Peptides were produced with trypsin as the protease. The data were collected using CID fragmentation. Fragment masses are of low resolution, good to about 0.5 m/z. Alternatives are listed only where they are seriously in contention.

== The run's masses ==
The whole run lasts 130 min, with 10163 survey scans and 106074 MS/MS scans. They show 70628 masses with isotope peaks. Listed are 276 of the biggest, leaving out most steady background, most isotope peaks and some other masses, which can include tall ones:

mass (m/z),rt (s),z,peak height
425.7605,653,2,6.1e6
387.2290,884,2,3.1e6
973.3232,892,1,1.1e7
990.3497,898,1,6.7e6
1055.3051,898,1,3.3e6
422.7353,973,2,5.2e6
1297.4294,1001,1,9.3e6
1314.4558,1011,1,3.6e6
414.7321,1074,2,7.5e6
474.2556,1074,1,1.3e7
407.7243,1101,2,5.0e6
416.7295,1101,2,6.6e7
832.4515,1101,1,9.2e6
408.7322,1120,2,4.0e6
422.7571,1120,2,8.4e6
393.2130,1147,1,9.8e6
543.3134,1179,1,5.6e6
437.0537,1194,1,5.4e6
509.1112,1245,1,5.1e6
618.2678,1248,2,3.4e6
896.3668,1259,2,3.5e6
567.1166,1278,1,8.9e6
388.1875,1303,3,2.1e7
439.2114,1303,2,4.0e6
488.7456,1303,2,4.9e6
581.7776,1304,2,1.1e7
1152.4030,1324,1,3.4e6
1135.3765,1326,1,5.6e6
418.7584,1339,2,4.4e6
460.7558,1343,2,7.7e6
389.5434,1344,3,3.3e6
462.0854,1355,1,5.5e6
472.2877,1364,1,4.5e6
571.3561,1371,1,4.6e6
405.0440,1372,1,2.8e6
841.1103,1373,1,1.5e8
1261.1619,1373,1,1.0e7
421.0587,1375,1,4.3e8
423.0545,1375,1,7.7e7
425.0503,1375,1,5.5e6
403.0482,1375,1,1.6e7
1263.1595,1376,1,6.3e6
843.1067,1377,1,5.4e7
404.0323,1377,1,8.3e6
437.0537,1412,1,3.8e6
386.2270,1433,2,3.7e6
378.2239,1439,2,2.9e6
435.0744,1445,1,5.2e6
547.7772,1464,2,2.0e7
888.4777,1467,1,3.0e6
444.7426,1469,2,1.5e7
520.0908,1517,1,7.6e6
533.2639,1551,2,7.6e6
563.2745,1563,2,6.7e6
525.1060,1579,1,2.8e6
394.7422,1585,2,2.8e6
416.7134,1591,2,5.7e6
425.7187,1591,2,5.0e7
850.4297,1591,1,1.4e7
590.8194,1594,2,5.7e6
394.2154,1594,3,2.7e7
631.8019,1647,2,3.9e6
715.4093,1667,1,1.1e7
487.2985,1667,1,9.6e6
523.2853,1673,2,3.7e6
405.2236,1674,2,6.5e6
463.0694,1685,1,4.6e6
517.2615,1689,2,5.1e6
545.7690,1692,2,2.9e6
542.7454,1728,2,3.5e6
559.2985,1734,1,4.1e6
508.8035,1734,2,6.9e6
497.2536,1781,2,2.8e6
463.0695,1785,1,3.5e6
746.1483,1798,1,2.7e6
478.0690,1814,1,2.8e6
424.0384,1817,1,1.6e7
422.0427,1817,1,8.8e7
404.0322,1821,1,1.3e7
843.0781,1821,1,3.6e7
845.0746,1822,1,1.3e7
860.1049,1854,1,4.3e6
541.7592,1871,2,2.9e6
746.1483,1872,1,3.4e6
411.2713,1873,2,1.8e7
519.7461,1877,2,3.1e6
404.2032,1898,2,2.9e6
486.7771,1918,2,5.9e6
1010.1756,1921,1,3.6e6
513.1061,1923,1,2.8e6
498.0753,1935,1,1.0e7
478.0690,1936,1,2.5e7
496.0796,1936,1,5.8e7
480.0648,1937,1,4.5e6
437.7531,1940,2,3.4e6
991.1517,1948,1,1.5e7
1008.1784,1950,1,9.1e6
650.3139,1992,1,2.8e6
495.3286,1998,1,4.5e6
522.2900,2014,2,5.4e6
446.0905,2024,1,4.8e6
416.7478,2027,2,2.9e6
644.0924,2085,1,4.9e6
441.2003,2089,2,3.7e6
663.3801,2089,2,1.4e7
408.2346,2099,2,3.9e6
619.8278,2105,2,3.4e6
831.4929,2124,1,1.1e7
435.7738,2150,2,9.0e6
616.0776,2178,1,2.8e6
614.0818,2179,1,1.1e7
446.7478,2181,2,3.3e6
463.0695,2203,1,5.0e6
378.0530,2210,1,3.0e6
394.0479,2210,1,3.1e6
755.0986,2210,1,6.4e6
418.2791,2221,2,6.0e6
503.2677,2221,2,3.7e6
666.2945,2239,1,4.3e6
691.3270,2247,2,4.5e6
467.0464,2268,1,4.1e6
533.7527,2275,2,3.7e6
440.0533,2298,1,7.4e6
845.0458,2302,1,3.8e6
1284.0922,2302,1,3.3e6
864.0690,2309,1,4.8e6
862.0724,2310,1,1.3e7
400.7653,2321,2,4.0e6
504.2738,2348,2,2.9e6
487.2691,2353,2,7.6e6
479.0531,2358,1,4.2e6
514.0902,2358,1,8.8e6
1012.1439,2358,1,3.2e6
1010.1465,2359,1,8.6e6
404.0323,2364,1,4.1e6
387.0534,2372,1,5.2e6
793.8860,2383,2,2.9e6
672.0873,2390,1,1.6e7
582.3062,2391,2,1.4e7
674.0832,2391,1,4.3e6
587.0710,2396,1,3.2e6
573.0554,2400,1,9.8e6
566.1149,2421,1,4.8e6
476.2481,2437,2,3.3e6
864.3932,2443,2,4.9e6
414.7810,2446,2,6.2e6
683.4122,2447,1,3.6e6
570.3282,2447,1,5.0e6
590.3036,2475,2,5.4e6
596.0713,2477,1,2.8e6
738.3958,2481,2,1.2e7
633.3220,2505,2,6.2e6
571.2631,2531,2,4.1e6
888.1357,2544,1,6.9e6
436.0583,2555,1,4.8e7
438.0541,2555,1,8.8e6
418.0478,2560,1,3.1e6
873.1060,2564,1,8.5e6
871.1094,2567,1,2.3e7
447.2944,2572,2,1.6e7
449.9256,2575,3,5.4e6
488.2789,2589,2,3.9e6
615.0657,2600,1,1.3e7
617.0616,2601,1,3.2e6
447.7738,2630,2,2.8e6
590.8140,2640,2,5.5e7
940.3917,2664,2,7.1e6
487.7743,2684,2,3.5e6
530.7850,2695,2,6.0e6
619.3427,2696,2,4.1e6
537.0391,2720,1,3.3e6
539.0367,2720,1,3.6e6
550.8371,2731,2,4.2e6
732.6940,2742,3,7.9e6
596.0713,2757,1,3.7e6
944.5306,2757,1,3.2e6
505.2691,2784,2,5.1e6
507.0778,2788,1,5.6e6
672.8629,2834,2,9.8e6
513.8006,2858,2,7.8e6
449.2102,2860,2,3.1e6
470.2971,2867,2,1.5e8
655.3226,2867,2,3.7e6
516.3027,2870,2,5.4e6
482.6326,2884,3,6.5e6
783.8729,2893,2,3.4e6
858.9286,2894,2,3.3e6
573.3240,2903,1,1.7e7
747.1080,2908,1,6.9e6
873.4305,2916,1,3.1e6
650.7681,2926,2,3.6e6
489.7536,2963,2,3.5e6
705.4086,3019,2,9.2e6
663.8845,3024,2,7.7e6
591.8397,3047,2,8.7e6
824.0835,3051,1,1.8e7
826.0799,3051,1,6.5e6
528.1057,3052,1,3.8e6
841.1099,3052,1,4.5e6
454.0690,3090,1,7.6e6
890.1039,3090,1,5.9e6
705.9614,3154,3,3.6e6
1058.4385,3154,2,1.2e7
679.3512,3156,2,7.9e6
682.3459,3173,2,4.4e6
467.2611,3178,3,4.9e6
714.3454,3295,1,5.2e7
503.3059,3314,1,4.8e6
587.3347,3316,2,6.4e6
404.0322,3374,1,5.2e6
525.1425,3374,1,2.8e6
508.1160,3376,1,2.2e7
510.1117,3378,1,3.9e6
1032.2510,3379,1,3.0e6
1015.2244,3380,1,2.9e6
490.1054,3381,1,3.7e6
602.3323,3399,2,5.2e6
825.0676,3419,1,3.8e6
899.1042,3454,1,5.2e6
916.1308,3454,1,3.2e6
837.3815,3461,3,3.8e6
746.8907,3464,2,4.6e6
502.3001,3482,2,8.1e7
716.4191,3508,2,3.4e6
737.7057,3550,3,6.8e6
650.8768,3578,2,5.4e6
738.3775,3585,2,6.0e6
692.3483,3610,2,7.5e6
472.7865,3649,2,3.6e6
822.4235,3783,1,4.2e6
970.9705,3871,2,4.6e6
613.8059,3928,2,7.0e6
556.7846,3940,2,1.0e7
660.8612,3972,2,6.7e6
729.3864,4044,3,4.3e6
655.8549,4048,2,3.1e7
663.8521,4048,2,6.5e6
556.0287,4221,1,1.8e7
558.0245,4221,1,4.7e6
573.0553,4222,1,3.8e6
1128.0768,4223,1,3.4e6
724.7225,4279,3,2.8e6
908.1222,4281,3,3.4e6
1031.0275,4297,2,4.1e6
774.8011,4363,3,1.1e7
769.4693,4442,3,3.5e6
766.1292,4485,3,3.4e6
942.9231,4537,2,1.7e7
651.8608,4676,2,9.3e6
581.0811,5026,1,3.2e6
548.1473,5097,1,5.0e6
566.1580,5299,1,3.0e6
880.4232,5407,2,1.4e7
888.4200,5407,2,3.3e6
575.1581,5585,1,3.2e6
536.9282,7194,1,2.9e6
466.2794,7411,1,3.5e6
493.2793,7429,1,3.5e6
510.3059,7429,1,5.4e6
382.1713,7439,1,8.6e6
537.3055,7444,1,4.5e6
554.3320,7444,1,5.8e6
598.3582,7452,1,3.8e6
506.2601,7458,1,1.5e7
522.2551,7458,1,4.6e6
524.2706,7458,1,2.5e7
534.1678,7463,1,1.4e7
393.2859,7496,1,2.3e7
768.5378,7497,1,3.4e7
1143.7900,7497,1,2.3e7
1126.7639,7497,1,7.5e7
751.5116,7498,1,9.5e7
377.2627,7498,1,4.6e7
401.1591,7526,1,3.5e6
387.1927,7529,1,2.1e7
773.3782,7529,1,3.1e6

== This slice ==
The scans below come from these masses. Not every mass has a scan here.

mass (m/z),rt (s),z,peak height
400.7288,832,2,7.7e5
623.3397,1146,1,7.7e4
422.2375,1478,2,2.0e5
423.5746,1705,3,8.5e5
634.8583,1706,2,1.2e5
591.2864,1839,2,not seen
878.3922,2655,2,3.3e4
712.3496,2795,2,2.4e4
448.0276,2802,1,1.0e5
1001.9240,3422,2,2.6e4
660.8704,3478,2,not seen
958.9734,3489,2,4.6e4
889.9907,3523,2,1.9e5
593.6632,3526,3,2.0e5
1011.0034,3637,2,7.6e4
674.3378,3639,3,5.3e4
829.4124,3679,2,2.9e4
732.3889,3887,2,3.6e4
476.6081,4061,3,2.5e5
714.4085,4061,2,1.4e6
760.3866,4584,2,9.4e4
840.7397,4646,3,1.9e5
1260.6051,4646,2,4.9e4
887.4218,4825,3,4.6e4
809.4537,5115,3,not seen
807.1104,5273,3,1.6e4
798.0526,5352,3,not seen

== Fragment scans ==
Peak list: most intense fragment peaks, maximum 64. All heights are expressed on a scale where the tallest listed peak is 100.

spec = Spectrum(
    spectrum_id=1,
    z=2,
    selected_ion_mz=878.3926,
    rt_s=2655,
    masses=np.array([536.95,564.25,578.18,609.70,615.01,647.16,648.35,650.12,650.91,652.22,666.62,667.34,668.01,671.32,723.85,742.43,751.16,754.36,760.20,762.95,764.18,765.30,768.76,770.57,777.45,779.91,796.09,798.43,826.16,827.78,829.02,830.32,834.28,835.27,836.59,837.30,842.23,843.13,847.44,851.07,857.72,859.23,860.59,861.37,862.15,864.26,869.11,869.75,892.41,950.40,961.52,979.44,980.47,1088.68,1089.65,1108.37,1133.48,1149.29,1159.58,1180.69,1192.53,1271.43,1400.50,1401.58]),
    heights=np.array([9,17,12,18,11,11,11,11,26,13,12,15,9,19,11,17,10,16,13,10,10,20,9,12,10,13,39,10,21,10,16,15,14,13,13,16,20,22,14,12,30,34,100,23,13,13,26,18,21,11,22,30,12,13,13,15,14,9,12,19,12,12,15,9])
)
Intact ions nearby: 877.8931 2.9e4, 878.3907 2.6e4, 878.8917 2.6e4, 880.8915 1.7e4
Suggested sequence: LLEEYESGGDVGEAC[Carbamidomethyl]K
Conf.: very strong, 99%
Competing matches: -
Fragment assignments:
m/z 564.25: y5
m/z 777.45: b6
m/z 864.26: b7
m/z 892.41: y9
m/z 979.44: y10
m/z 980.47: y10 M+1
m/z 1108.37: y11
m/z 1192.53: b11
m/z 1271.43: y12
m/z 1400.50: y13
m/z 1401.58: y13 M+1

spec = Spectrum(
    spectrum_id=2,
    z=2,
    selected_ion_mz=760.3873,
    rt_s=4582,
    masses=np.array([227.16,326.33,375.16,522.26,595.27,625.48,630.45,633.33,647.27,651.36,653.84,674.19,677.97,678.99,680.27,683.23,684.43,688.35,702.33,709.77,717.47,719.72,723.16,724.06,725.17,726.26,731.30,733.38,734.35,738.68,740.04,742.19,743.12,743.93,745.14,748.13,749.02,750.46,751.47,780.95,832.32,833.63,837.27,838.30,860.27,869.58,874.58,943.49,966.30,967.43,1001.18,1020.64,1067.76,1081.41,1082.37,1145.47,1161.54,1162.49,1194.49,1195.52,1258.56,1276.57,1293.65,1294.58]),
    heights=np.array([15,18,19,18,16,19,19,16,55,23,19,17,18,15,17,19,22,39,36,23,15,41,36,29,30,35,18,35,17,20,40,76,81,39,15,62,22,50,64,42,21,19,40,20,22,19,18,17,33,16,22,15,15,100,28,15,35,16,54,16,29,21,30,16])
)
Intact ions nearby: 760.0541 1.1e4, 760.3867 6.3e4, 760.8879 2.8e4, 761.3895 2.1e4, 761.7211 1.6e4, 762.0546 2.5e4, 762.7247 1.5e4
Suggested sequence: LLVLDEADEM[Oxidation]LSR
Conf.: very strong, 99%
Competing matches: -
Fragment assignments:
m/z 227.16: b2
m/z 326.33: b3
m/z 375.16: y3
m/z 522.26: y4
m/z 633.33: y5-H2O
m/z 647.27: y11^2+
m/z 651.36: y5
m/z 683.23: b6
m/z 751.47: prec-H2O^2+
m/z 837.27: y7
m/z 838.30: y7 M+1
m/z 966.30: y8
m/z 967.43: y8 M+1
m/z 1081.41: y9
m/z 1082.37: y9 M+1
m/z 1145.47: b10
m/z 1194.49: y10
m/z 1195.52: y10 M+1
m/z 1258.56: b11
m/z 1276.57: y11-NH3
m/z 1293.65: y11
m/z 1294.58: y11 M+1

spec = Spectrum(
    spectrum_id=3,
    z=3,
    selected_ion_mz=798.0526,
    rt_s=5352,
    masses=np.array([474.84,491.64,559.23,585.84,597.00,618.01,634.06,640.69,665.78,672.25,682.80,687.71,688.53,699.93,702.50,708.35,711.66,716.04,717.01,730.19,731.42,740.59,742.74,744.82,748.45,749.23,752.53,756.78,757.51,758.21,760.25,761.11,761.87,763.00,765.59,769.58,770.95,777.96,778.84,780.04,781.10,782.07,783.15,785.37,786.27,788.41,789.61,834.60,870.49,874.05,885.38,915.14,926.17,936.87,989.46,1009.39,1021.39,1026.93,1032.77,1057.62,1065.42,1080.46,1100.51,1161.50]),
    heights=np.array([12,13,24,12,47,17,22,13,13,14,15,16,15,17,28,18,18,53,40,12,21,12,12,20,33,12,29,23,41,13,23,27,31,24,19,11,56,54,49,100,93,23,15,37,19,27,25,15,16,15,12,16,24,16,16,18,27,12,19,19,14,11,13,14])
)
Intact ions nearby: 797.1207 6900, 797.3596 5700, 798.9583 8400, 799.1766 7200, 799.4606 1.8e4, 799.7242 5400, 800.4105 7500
Suggested sequence: no reliable match

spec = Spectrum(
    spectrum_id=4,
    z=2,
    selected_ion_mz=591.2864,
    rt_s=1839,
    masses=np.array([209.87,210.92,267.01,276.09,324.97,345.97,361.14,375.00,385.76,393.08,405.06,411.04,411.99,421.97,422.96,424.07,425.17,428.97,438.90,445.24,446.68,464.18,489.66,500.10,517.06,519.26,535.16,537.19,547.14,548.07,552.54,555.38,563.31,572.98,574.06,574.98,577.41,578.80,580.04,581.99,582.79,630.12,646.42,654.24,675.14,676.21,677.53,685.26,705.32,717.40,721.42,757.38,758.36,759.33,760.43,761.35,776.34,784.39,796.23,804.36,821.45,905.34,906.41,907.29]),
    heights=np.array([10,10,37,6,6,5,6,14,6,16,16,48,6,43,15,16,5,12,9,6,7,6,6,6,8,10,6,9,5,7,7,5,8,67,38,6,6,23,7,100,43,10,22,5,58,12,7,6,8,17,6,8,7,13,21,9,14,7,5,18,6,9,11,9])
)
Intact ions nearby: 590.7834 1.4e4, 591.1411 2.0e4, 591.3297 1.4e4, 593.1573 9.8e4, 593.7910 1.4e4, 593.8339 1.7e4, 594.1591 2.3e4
Suggested sequence: SGMTSALQTER isolated at M+1
Conf.: strong, 90%
Competing matches: SGM[Oxidation]TAALQTER isolated at M+1 (very weak, 5%)
Another sequence also explains some of the peaks.
Fragment assignments (first sequence):
m/z 276.09: b3
m/z 405.06: y3
m/z 464.18: b5
m/z 535.16: b6
m/z 581.99: prec-H2O^2+
m/z 646.42: y5
m/z 717.40: y6
m/z 759.33: b8-NH3
m/z 776.34: b8
m/z 804.36: y7
m/z 905.34: y8

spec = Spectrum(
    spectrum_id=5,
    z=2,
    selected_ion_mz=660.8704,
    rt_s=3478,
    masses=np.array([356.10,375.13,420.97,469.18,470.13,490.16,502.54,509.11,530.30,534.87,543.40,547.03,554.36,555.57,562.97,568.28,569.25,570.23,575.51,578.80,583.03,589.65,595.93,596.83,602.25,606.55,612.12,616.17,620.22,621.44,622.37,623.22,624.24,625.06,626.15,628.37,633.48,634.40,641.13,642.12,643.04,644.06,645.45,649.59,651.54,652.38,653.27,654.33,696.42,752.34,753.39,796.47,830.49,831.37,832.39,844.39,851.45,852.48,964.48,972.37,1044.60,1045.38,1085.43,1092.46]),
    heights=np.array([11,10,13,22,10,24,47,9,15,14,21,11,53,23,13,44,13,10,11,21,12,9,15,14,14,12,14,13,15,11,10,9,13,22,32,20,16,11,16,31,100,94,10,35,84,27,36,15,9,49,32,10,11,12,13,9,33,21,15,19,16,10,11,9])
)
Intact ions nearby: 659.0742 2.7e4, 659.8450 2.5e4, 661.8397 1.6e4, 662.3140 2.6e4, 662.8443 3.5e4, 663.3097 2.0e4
Suggested sequence: GAVGALVVYDVTR isolated at M+1
Conf.: very strong, 99%
Competing matches: -
Fragment assignments:
m/z 356.10: b5
m/z 375.13: y3
m/z 469.18: b6
m/z 490.16: y4
m/z 568.28: b7
m/z 569.25: b7 M+1
m/z 651.54: prec-H2O^2+
m/z 653.27: y5
m/z 654.33: y5 M+1
m/z 752.34: y6
m/z 830.49: b9
m/z 851.45: y7
m/z 852.48: y7 M+1
m/z 964.48: y8
m/z 1044.60: b11
m/z 1092.46: y10

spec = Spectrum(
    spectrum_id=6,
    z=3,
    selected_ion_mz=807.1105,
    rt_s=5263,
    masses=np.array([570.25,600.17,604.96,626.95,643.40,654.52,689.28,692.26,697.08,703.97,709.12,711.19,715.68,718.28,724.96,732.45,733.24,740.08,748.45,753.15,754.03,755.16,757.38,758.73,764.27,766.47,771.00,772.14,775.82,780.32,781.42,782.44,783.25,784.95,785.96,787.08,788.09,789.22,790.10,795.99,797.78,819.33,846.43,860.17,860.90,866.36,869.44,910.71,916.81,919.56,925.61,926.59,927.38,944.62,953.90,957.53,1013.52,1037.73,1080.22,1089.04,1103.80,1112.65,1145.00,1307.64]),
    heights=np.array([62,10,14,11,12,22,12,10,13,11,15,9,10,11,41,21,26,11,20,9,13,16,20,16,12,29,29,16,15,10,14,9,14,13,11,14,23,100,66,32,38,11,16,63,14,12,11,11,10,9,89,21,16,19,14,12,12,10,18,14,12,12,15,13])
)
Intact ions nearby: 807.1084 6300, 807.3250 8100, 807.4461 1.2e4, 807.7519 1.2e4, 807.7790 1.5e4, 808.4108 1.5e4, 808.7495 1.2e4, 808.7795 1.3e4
Suggested sequence: SAPSPAAAAAAEAAAVVGSSVIPIVNK
Conf.: strong, 90%
Competing matches: -
Fragment assignments:
m/z 570.25: y5
m/z 604.96: b15^2+
m/z 654.52: b16^2+
m/z 703.97: b17^2+ or y15-H2O^2+
m/z 732.45: b18^2+
m/z 775.82: b19^2+
m/z 819.33: b20^2+
m/z 860.17: b21-H2O^2+
m/z 866.36: b11
m/z 869.44: y8 or b21^2+
m/z 919.56: y20^2+
m/z 925.61: b22^2+
m/z 1013.52: y10
m/z 1080.22: b25^2+
m/z 1112.65: y11
m/z 1307.64: b16

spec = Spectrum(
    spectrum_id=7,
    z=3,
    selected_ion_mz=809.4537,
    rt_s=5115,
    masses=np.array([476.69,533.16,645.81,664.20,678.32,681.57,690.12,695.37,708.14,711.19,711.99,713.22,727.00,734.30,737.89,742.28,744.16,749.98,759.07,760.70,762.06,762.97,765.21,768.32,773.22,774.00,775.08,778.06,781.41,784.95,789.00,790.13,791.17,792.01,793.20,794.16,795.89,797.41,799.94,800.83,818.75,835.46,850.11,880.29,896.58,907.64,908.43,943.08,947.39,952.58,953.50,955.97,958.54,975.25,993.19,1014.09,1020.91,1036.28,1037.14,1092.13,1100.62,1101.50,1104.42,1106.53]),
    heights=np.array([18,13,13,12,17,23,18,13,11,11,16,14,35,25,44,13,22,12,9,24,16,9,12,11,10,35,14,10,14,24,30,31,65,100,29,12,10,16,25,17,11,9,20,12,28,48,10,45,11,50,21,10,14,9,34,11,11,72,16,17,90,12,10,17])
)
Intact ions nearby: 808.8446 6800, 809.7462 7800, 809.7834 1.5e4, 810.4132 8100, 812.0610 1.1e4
Suggested sequence: ILEWADIVNAHVIPGPGIVDGLK
Conf.: strong, 90%
Competing matches: -
Fragment assignments:
m/z 681.57: b12^2+
m/z 737.89: b13^2+
m/z 744.16: y15^2+
m/z 850.11: y17^2+
m/z 907.64: y18^2+
m/z 943.08: y19^2+
m/z 952.58: y10
m/z 953.50: y10 M+1
m/z 1036.28: y20^2+
m/z 1100.62: y21^2+

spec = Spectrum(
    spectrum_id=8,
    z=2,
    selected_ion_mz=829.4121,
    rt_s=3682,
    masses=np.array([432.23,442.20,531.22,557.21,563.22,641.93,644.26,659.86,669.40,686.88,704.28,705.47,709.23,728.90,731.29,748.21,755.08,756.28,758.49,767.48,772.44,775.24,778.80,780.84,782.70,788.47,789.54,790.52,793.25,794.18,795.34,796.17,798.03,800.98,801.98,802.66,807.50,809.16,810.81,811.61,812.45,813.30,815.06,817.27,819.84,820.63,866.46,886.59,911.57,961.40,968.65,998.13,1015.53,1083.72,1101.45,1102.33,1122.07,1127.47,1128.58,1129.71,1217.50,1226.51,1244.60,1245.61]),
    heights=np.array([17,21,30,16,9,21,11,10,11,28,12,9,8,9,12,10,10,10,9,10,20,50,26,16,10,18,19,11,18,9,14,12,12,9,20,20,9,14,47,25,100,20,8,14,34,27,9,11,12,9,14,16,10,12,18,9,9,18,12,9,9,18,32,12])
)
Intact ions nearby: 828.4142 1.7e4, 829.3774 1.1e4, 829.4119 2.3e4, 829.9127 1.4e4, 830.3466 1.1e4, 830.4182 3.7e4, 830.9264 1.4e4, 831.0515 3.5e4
Suggested sequence: GEVQGPESVAFDPLGR
Conf.: very strong, 99%
Competing matches: -
Fragment assignments:
m/z 442.20: y4
m/z 557.21: y5
m/z 686.88: y13^2+
m/z 704.28: y6
m/z 775.24: y7
m/z 800.98: y15^2+
m/z 961.40: y9
m/z 1101.45: b11
m/z 1102.33: b11 M+1
m/z 1226.51: y12-H2O
m/z 1244.60: y12
m/z 1245.61: y12 M+1

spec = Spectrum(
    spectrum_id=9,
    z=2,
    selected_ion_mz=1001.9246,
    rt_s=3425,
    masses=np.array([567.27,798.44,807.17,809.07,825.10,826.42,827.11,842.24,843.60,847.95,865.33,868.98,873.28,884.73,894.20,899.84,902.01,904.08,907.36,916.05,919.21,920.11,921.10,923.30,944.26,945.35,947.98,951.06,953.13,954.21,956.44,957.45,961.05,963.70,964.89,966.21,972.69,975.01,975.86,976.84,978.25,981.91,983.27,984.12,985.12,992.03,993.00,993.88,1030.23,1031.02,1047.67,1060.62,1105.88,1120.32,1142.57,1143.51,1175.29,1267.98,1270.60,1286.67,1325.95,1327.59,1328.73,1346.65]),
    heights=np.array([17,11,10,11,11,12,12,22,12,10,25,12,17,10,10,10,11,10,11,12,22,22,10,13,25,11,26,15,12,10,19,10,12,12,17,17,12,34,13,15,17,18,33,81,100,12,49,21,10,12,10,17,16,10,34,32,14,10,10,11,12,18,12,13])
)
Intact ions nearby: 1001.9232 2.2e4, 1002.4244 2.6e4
Suggested sequence: QESDTDGQWNFQDGTFK
Conf.: strong, 90%
Competing matches: -
Fragment assignments:
m/z 567.27: y5
m/z 956.44: y8
m/z 957.45: y8 M+1
m/z 993.00: prec-H2O^2+
m/z 1142.57: y9
m/z 1270.60: y10
m/z 1327.59: y11
m/z 1328.73: y11 M+1

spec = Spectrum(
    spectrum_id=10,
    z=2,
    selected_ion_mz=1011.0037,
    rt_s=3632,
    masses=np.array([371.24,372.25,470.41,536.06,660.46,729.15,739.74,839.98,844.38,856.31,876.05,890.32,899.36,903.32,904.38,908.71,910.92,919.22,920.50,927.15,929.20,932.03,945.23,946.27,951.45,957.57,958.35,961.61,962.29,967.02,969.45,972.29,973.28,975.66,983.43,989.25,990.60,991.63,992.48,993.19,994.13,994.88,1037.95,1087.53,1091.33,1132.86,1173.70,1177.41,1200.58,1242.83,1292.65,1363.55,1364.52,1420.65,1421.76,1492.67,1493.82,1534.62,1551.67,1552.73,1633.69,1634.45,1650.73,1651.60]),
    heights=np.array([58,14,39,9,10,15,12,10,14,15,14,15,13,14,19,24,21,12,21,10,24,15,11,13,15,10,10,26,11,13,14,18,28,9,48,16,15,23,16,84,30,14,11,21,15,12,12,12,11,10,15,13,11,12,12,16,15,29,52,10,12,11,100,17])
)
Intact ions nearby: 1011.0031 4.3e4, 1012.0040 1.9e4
Suggested sequence: TQVTVEYLNEDGAMVPVR
Conf.: very strong, 99%
Competing matches: -
Fragment assignments:
m/z 371.24: y3
m/z 372.25: y3 M+1
m/z 470.41: y4
m/z 844.38: y8
m/z 1087.53: y10
m/z 1177.41: b10
m/z 1200.58: y11
m/z 1292.65: b11
m/z 1363.55: y12
m/z 1364.52: y12 M+1
m/z 1420.65: b13
m/z 1421.76: b13 M+1
m/z 1492.67: y13
m/z 1493.82: y13 M+1
m/z 1534.62: b14-NH3
m/z 1551.67: b14
m/z 1552.73: b14 M+1
m/z 1633.69: b15-NH3
m/z 1650.73: b15
m/z 1651.60: b15 M+1

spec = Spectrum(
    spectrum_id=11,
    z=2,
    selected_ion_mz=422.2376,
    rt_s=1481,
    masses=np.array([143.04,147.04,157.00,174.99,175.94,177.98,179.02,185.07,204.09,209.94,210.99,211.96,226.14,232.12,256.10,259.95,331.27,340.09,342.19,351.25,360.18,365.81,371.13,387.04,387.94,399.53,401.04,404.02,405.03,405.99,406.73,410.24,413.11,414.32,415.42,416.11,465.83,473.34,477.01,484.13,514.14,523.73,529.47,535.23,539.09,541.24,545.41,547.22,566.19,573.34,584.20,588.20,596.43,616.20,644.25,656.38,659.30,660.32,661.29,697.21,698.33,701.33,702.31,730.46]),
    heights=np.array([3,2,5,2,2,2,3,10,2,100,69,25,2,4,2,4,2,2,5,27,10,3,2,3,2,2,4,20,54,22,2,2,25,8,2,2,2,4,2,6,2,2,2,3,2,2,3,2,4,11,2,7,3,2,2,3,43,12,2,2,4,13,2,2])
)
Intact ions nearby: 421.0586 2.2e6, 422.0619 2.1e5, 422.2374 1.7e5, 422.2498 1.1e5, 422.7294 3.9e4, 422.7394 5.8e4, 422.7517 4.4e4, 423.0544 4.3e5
Suggested sequence: LAADLQGR
Conf.: very strong, 99%
Competing matches: -
Fragment assignments:
m/z 185.07: b2
m/z 232.12: y2
m/z 342.19: y3-H2O
m/z 360.18: y3
m/z 371.13: b4
m/z 413.11: prec-H2O^2+
m/z 473.34: y4
m/z 484.13: b5
m/z 588.20: y5
m/z 659.30: y6
m/z 660.32: y6 M+1

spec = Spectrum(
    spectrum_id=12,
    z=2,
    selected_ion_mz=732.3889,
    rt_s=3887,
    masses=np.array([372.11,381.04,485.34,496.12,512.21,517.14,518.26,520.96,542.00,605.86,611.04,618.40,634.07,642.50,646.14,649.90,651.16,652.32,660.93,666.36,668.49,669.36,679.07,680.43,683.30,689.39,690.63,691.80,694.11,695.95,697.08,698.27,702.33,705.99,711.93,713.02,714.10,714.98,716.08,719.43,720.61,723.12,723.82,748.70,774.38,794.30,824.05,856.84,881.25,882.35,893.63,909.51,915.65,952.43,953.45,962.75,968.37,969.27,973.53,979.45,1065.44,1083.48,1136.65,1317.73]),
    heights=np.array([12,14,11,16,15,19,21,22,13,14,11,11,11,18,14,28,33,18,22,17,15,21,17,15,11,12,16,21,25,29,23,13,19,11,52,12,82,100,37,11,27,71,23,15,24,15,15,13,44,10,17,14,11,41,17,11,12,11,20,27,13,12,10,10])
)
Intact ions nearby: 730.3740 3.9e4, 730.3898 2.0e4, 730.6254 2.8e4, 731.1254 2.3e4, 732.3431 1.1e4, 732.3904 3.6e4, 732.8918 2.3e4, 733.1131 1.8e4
Suggested sequence: EVVAIASNALDSFK
Conf.: very strong, 99%
Competing matches: -
Fragment assignments:
m/z 381.04: y3 or b4-H2O
m/z 496.12: y4
m/z 512.21: b5
m/z 618.40: y12^2+
m/z 680.43: y6
m/z 723.12: prec-H2O^2+
m/z 794.30: y7
m/z 881.25: y8
m/z 882.35: y8 M+1
m/z 952.43: y9
m/z 953.45: y9 M+1
m/z 968.37: b10
m/z 1065.44: y10 or b11-H2O
m/z 1083.48: b11
m/z 1136.65: y11
m/z 1317.73: b13

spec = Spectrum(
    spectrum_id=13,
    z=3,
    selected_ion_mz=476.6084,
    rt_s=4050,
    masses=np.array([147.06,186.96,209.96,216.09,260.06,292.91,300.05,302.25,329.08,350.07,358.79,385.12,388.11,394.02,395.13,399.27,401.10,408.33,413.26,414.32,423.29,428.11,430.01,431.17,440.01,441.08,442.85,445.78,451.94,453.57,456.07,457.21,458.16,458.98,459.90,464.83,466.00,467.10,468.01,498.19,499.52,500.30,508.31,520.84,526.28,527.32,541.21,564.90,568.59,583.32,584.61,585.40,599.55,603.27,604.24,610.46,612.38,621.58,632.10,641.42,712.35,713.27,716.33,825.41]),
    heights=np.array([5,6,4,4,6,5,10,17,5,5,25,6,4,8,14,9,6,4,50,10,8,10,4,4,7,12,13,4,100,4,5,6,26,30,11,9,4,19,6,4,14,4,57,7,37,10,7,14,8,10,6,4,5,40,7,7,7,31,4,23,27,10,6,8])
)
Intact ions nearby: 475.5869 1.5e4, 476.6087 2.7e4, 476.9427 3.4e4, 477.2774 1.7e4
Suggested sequence: ADLILGEIQSQIK
Conf.: very strong, 99%
Competing matches: -
Fragment assignments:
m/z 147.06: y1
m/z 186.96: b2
m/z 300.05: b3
m/z 302.25: y5^2+
m/z 358.79: y6^2+
m/z 395.13: b4-H2O
m/z 413.26: b8^2+ or b4
m/z 423.29: y7^2+
m/z 442.85: y8-H2O^2+
m/z 451.94: y8^2+
m/z 457.21: y4-H2O
m/z 458.16: y4-NH3
m/z 508.31: y9^2+ or b5-H2O
m/z 520.84: b10^2+
m/z 526.28: b5
m/z 527.32: b5 M+1
m/z 564.90: y10^2+
m/z 583.32: b6
m/z 603.27: y5
m/z 604.24: y5 M+1
m/z 621.58: y11^2+
m/z 641.42: b12^2+
m/z 712.35: b7
m/z 713.27: b7 M+1
m/z 716.33: y6
m/z 825.41: b8

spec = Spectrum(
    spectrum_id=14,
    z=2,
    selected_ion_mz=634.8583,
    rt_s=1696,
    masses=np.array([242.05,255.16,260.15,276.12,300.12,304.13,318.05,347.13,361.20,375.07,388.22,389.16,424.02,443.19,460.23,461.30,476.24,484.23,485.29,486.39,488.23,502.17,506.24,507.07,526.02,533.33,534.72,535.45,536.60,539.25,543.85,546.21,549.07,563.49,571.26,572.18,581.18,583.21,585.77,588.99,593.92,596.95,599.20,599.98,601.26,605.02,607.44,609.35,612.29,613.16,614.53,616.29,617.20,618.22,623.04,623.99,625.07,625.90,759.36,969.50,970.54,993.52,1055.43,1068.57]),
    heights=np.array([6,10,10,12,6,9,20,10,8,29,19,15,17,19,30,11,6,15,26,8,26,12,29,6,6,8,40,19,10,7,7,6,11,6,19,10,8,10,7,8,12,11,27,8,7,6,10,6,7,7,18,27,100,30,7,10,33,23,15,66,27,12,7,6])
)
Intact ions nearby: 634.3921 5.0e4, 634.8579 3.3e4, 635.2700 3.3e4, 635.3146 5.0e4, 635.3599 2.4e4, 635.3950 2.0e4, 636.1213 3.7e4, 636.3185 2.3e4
Suggested sequence: TVVPLPEKEEK
Conf.: strong, 85%
Competing matches: -
Fragment assignments:
m/z 276.12: y2
m/z 300.12: b3
m/z 388.22: y3-NH3
m/z 485.29: y8^2+
m/z 533.33: y4
m/z 534.72: y9^2+
m/z 607.44: b6
m/z 759.36: y6
m/z 969.50: y8
m/z 970.54: y8 M+1
m/z 993.52: b9
m/z 1068.57: y9

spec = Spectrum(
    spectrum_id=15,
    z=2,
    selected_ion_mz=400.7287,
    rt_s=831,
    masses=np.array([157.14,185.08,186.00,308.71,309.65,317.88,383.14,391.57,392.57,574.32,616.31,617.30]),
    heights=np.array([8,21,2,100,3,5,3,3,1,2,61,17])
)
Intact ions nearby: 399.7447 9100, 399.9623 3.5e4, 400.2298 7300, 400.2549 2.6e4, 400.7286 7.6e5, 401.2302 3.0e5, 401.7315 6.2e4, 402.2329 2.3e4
Suggested sequence: no confident match

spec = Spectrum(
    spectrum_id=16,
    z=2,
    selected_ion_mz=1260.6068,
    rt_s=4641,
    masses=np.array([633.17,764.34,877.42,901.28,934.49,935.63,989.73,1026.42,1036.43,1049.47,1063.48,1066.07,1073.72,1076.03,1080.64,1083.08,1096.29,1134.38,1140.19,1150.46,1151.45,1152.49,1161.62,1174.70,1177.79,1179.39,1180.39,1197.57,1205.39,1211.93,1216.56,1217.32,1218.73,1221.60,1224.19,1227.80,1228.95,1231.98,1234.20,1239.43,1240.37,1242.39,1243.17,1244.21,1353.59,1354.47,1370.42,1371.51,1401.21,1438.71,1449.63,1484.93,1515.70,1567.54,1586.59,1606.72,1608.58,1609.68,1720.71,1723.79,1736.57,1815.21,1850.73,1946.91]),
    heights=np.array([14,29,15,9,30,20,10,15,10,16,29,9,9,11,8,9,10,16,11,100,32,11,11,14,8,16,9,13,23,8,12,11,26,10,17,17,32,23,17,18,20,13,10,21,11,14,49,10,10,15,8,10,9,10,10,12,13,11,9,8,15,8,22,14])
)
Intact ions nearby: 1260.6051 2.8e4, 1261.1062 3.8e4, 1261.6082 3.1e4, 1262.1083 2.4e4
Suggested sequence: LSAVDALNQC[Carbamidomethyl]NAISEGIMTDELR
Conf.: strong, 90%
Competing matches: -
Fragment assignments:
m/z 633.17: y5
m/z 764.34: y6
m/z 877.42: y7
m/z 934.49: y8
m/z 935.63: y8 M+1
m/z 1063.48: y9
m/z 1150.46: y10
m/z 1151.45: y10 M+1
m/z 1353.59: b13-NH3
m/z 1586.59: b15
m/z 1608.58: y14
m/z 1609.68: y14 M+1
m/z 1850.73: y16

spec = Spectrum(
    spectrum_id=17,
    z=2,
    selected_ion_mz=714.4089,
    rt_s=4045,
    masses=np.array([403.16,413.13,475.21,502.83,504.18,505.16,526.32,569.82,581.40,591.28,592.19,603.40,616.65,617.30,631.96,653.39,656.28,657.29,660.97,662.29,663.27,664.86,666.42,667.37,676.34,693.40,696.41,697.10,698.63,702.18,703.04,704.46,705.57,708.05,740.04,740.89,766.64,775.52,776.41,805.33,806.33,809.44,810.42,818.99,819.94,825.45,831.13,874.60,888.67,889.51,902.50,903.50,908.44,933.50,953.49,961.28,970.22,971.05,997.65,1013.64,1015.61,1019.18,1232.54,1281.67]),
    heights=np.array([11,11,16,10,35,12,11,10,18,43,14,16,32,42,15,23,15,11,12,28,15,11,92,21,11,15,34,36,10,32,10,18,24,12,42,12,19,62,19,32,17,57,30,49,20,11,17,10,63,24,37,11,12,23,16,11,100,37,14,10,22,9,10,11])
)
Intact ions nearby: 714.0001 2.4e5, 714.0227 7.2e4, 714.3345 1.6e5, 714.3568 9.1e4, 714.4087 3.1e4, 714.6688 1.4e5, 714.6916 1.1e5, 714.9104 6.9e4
The same neutral mass as scan 13, at another charge and at about the same time. The peaks in common include that scan's b5, b8 and y5.
Suggested sequence: ADLILGEIQSQIK
Conf.: strong, 90%
Competing matches: -
Fragment assignments:
m/z 413.13: b4
m/z 475.21: y4
m/z 526.32: b5
m/z 603.40: y5
m/z 705.57: prec-H2O^2+
m/z 825.45: b8
m/z 902.50: y8
m/z 903.50: y8 M+1
m/z 953.49: b9
m/z 1015.61: y9
m/z 1281.67: b12

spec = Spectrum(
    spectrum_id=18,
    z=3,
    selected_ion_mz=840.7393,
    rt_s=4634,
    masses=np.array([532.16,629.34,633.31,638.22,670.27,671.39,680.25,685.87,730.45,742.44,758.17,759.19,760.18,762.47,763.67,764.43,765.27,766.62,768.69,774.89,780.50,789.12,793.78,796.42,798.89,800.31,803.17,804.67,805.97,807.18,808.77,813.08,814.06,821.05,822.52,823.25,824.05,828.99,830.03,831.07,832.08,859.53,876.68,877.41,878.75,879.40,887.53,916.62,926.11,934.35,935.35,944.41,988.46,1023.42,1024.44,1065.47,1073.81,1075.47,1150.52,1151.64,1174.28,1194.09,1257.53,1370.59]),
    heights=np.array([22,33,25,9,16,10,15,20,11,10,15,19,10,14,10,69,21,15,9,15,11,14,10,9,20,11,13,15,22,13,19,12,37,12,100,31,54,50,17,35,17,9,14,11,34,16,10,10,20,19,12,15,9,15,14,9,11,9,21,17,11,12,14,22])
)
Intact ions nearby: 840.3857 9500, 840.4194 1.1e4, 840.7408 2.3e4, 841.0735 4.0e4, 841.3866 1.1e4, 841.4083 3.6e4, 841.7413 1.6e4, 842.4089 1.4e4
The same neutral mass as scan 16, at another charge and at about the same time. The peaks in common include scan 16's y5, y6, y7, y8 and y10.
Suggested sequence: LSAVDALNQC[Carbamidomethyl]NAISEGIMTDELR
Conf.: strong, 90%
Competing matches: -
Fragment assignments:
m/z 532.16: y4
m/z 629.34: b12^2+
m/z 633.31: y5
m/z 670.27: b7
m/z 685.87: b13^2+
m/z 764.43: y6
m/z 765.27: y6 M+1
m/z 793.78: b15^2+
m/z 822.52: b16^2+
m/z 877.41: y7
m/z 878.75: b17^2+
m/z 926.11: y16^2+
m/z 934.35: y8
m/z 935.35: y8 M+1
m/z 944.41: b18^2+
m/z 1075.47: y19^2+
m/z 1150.52: y10
m/z 1151.64: y10 M+1
m/z 1257.53: b12
m/z 1370.59: b13

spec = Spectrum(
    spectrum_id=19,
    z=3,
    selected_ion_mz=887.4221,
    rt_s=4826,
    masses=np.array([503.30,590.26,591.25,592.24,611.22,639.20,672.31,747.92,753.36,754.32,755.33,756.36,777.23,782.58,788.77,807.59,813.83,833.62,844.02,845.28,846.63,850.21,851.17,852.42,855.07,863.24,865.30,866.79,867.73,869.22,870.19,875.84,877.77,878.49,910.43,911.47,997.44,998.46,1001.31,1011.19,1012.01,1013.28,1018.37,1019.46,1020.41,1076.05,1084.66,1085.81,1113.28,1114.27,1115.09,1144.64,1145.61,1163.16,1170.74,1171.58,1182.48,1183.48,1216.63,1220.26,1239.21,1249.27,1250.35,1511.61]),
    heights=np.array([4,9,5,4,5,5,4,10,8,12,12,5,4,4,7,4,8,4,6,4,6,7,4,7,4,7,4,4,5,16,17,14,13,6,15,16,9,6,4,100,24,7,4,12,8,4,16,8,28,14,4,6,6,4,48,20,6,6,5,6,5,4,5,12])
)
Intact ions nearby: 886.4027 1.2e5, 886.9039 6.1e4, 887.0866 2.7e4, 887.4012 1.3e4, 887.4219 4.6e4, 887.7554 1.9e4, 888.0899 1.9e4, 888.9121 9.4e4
Suggested sequence: YGVDGFPTLMLFDHGVPTEYTGSR isolated at M+1
Conf.: strong, 85%
Competing matches: -
Fragment assignments:
m/z 639.20: b6
m/z 875.84: b16^2+
m/z 910.43: y8
m/z 1011.19: y18^2+
m/z 1084.66: y19^2+
m/z 1113.28: y20^2+
m/z 1170.74: y21^2+
m/z 1220.26: y22^2+

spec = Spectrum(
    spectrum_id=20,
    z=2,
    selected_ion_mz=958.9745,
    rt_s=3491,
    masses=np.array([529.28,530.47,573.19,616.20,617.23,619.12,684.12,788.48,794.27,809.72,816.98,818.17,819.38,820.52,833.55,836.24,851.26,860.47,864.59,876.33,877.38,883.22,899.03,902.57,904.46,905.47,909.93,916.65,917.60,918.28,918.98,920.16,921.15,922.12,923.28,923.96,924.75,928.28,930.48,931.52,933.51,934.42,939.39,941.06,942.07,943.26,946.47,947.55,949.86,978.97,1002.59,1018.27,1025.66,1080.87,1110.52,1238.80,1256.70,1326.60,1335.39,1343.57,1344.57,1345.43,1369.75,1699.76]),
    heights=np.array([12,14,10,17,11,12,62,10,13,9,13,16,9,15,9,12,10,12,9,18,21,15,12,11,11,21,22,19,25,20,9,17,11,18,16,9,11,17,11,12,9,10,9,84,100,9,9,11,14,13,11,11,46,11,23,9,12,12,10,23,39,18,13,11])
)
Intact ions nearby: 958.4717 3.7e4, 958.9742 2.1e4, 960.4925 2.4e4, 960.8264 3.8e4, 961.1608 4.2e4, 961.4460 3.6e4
Suggested sequence: unassigned

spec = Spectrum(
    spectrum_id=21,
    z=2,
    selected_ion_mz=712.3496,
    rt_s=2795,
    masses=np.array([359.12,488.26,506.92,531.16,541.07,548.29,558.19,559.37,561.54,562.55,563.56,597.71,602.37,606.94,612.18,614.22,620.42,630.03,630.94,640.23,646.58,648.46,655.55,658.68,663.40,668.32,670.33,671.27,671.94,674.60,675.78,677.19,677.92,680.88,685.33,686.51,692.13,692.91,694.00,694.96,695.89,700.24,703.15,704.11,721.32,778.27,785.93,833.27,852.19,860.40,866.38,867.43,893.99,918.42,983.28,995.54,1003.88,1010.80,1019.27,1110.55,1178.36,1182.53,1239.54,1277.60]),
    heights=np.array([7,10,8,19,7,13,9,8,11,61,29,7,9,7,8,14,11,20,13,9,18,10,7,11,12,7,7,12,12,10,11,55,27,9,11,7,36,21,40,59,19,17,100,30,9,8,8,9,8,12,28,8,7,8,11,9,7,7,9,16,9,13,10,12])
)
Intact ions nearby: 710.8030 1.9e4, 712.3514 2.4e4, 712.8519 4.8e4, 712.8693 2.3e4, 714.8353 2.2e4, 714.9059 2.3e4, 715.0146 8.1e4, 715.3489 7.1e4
Suggested sequence: ALEDEYGSAEIVK
Conf.: very strong, 99%
Competing matches: -
Fragment assignments:
m/z 359.12: y3
m/z 488.26: y4
m/z 558.19: b5
m/z 620.42: y11^2+
m/z 646.58: y6
m/z 677.19: y12^2+
m/z 685.33: y7-H2O
m/z 721.32: b6
m/z 778.27: b7
m/z 866.38: y8
m/z 867.43: y8 M+1
m/z 918.42: b9-H2O
m/z 995.54: y9
m/z 1110.55: y10
m/z 1178.36: b11
m/z 1239.54: y11
m/z 1277.60: b12

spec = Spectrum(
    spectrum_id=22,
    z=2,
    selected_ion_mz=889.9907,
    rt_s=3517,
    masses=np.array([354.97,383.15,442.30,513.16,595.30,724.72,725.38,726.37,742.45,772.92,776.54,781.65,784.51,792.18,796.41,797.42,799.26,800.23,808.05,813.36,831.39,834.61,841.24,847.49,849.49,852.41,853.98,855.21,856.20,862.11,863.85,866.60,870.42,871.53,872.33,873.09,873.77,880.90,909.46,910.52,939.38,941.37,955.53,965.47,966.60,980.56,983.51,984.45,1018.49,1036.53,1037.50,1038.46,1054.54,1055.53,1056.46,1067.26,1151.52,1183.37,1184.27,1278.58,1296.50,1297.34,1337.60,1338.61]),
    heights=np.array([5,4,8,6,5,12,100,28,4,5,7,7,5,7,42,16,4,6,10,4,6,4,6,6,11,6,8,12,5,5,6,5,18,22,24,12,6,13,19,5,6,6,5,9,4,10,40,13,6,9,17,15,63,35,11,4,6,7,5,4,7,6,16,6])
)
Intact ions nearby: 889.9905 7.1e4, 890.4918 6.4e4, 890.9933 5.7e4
Suggested sequence: ASTAVAAGLGAIAPDAPAVR
Conf.: very strong, 99%
Competing matches: -
Fragment assignments:
m/z 442.30: y4
m/z 513.16: y5
m/z 725.38: y7
m/z 726.37: y7 M+1
m/z 742.45: b9
m/z 796.41: y8
m/z 797.42: y8 M+1
m/z 799.26: b10
m/z 852.41: b11-H2O
m/z 870.42: b11
m/z 880.90: prec-H2O^2+
m/z 909.46: y9
m/z 910.52: y9 M+1
m/z 955.53: a12
m/z 965.47: b12-H2O
m/z 966.60: b12-H2O M+1
m/z 980.56: y10
m/z 983.51: b12
m/z 984.45: b12 M+1
m/z 1036.53: b13-H2O
m/z 1037.50: y11
m/z 1054.54: b13
m/z 1055.53: b13 M+1
m/z 1151.52: b14
m/z 1278.58: y14
m/z 1337.60: b16
m/z 1338.61: b16 M+1

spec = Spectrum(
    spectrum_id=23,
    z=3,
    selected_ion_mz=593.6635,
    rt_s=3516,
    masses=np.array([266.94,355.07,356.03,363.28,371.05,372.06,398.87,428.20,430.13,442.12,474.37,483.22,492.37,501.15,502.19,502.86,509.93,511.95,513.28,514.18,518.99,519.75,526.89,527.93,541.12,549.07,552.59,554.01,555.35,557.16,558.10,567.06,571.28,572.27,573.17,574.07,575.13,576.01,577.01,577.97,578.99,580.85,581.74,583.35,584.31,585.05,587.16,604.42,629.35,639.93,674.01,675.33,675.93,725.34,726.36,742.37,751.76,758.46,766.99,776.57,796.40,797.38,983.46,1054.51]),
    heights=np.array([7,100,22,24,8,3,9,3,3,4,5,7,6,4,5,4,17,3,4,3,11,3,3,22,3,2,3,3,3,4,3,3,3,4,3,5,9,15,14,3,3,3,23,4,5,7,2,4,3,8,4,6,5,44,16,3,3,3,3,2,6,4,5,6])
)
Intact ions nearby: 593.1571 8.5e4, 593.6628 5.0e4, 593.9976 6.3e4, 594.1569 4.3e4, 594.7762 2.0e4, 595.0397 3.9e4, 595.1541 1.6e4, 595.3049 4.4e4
Same neutral mass as scan 22, in a different charge state and at about the same time. The peaks in common include scan 22's b9, b12, b13, y4, y5, y7 and y8.
Suggested sequence: ASTAVAAGLGAIAPDAPAVR
Conf.: strong, 90%
Competing matches: -
Fragment assignments:
m/z 363.28: y7^2+
m/z 398.87: y8^2+
m/z 430.13: b5
m/z 442.12: y4
m/z 501.15: b6
m/z 513.28: y5
m/z 518.99: b13-H2O^2+ or y11^2+
m/z 527.93: b13^2+
m/z 572.27: b7
m/z 576.01: y12^2+
m/z 604.42: y13^2+
m/z 629.35: b8
m/z 639.93: y14^2+
m/z 675.33: y15^2+
m/z 725.34: y7
m/z 726.36: y7 M+1
m/z 742.37: b9
m/z 796.40: y8
m/z 797.38: y8 M+1
m/z 983.46: b12
m/z 1054.51: b13

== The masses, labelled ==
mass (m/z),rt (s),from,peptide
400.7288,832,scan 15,unlabelled
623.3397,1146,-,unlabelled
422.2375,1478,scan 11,LAADLQGR
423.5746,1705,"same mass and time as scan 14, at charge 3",TVVPLPEKEEK
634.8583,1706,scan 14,TVVPLPEKEEK
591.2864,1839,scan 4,SGMTSALQTER isolated at M+1
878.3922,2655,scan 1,LLEEYESGGDVGEAC[Carbamidomethyl]K
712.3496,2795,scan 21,ALEDEYGSAEIVK
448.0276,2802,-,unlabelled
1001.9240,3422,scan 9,QESDTDGQWNFQDGTFK
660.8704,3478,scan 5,GAVGALVVYDVTR isolated at M+1
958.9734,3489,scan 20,unlabelled
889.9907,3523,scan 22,ASTAVAAGLGAIAPDAPAVR
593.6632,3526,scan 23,ASTAVAAGLGAIAPDAPAVR
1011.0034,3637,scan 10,TQVTVEYLNEDGAMVPVR
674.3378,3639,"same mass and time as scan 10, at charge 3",TQVTVEYLNEDGAMVPVR
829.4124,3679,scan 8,GEVQGPESVAFDPLGR
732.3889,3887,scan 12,EVVAIASNALDSFK
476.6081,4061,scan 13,ADLILGEIQSQIK
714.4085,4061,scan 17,ADLILGEIQSQIK
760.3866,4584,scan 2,LLVLDEADEM[Oxidation]LSR
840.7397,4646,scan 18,LSAVDALNQC[Carbamidomethyl]NAISEGIMTDELR
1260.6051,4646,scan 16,LSAVDALNQC[Carbamidomethyl]NAISEGIMTDELR
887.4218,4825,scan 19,YGVDGFPTLMLFDHGVPTEYTGSR isolated at M+1
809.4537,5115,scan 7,ILEWADIVNAHVIPGPGIVDGLK
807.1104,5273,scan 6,SAPSPAAAAAAEAAAVVGSSVIPIVNK
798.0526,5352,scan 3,unlabelled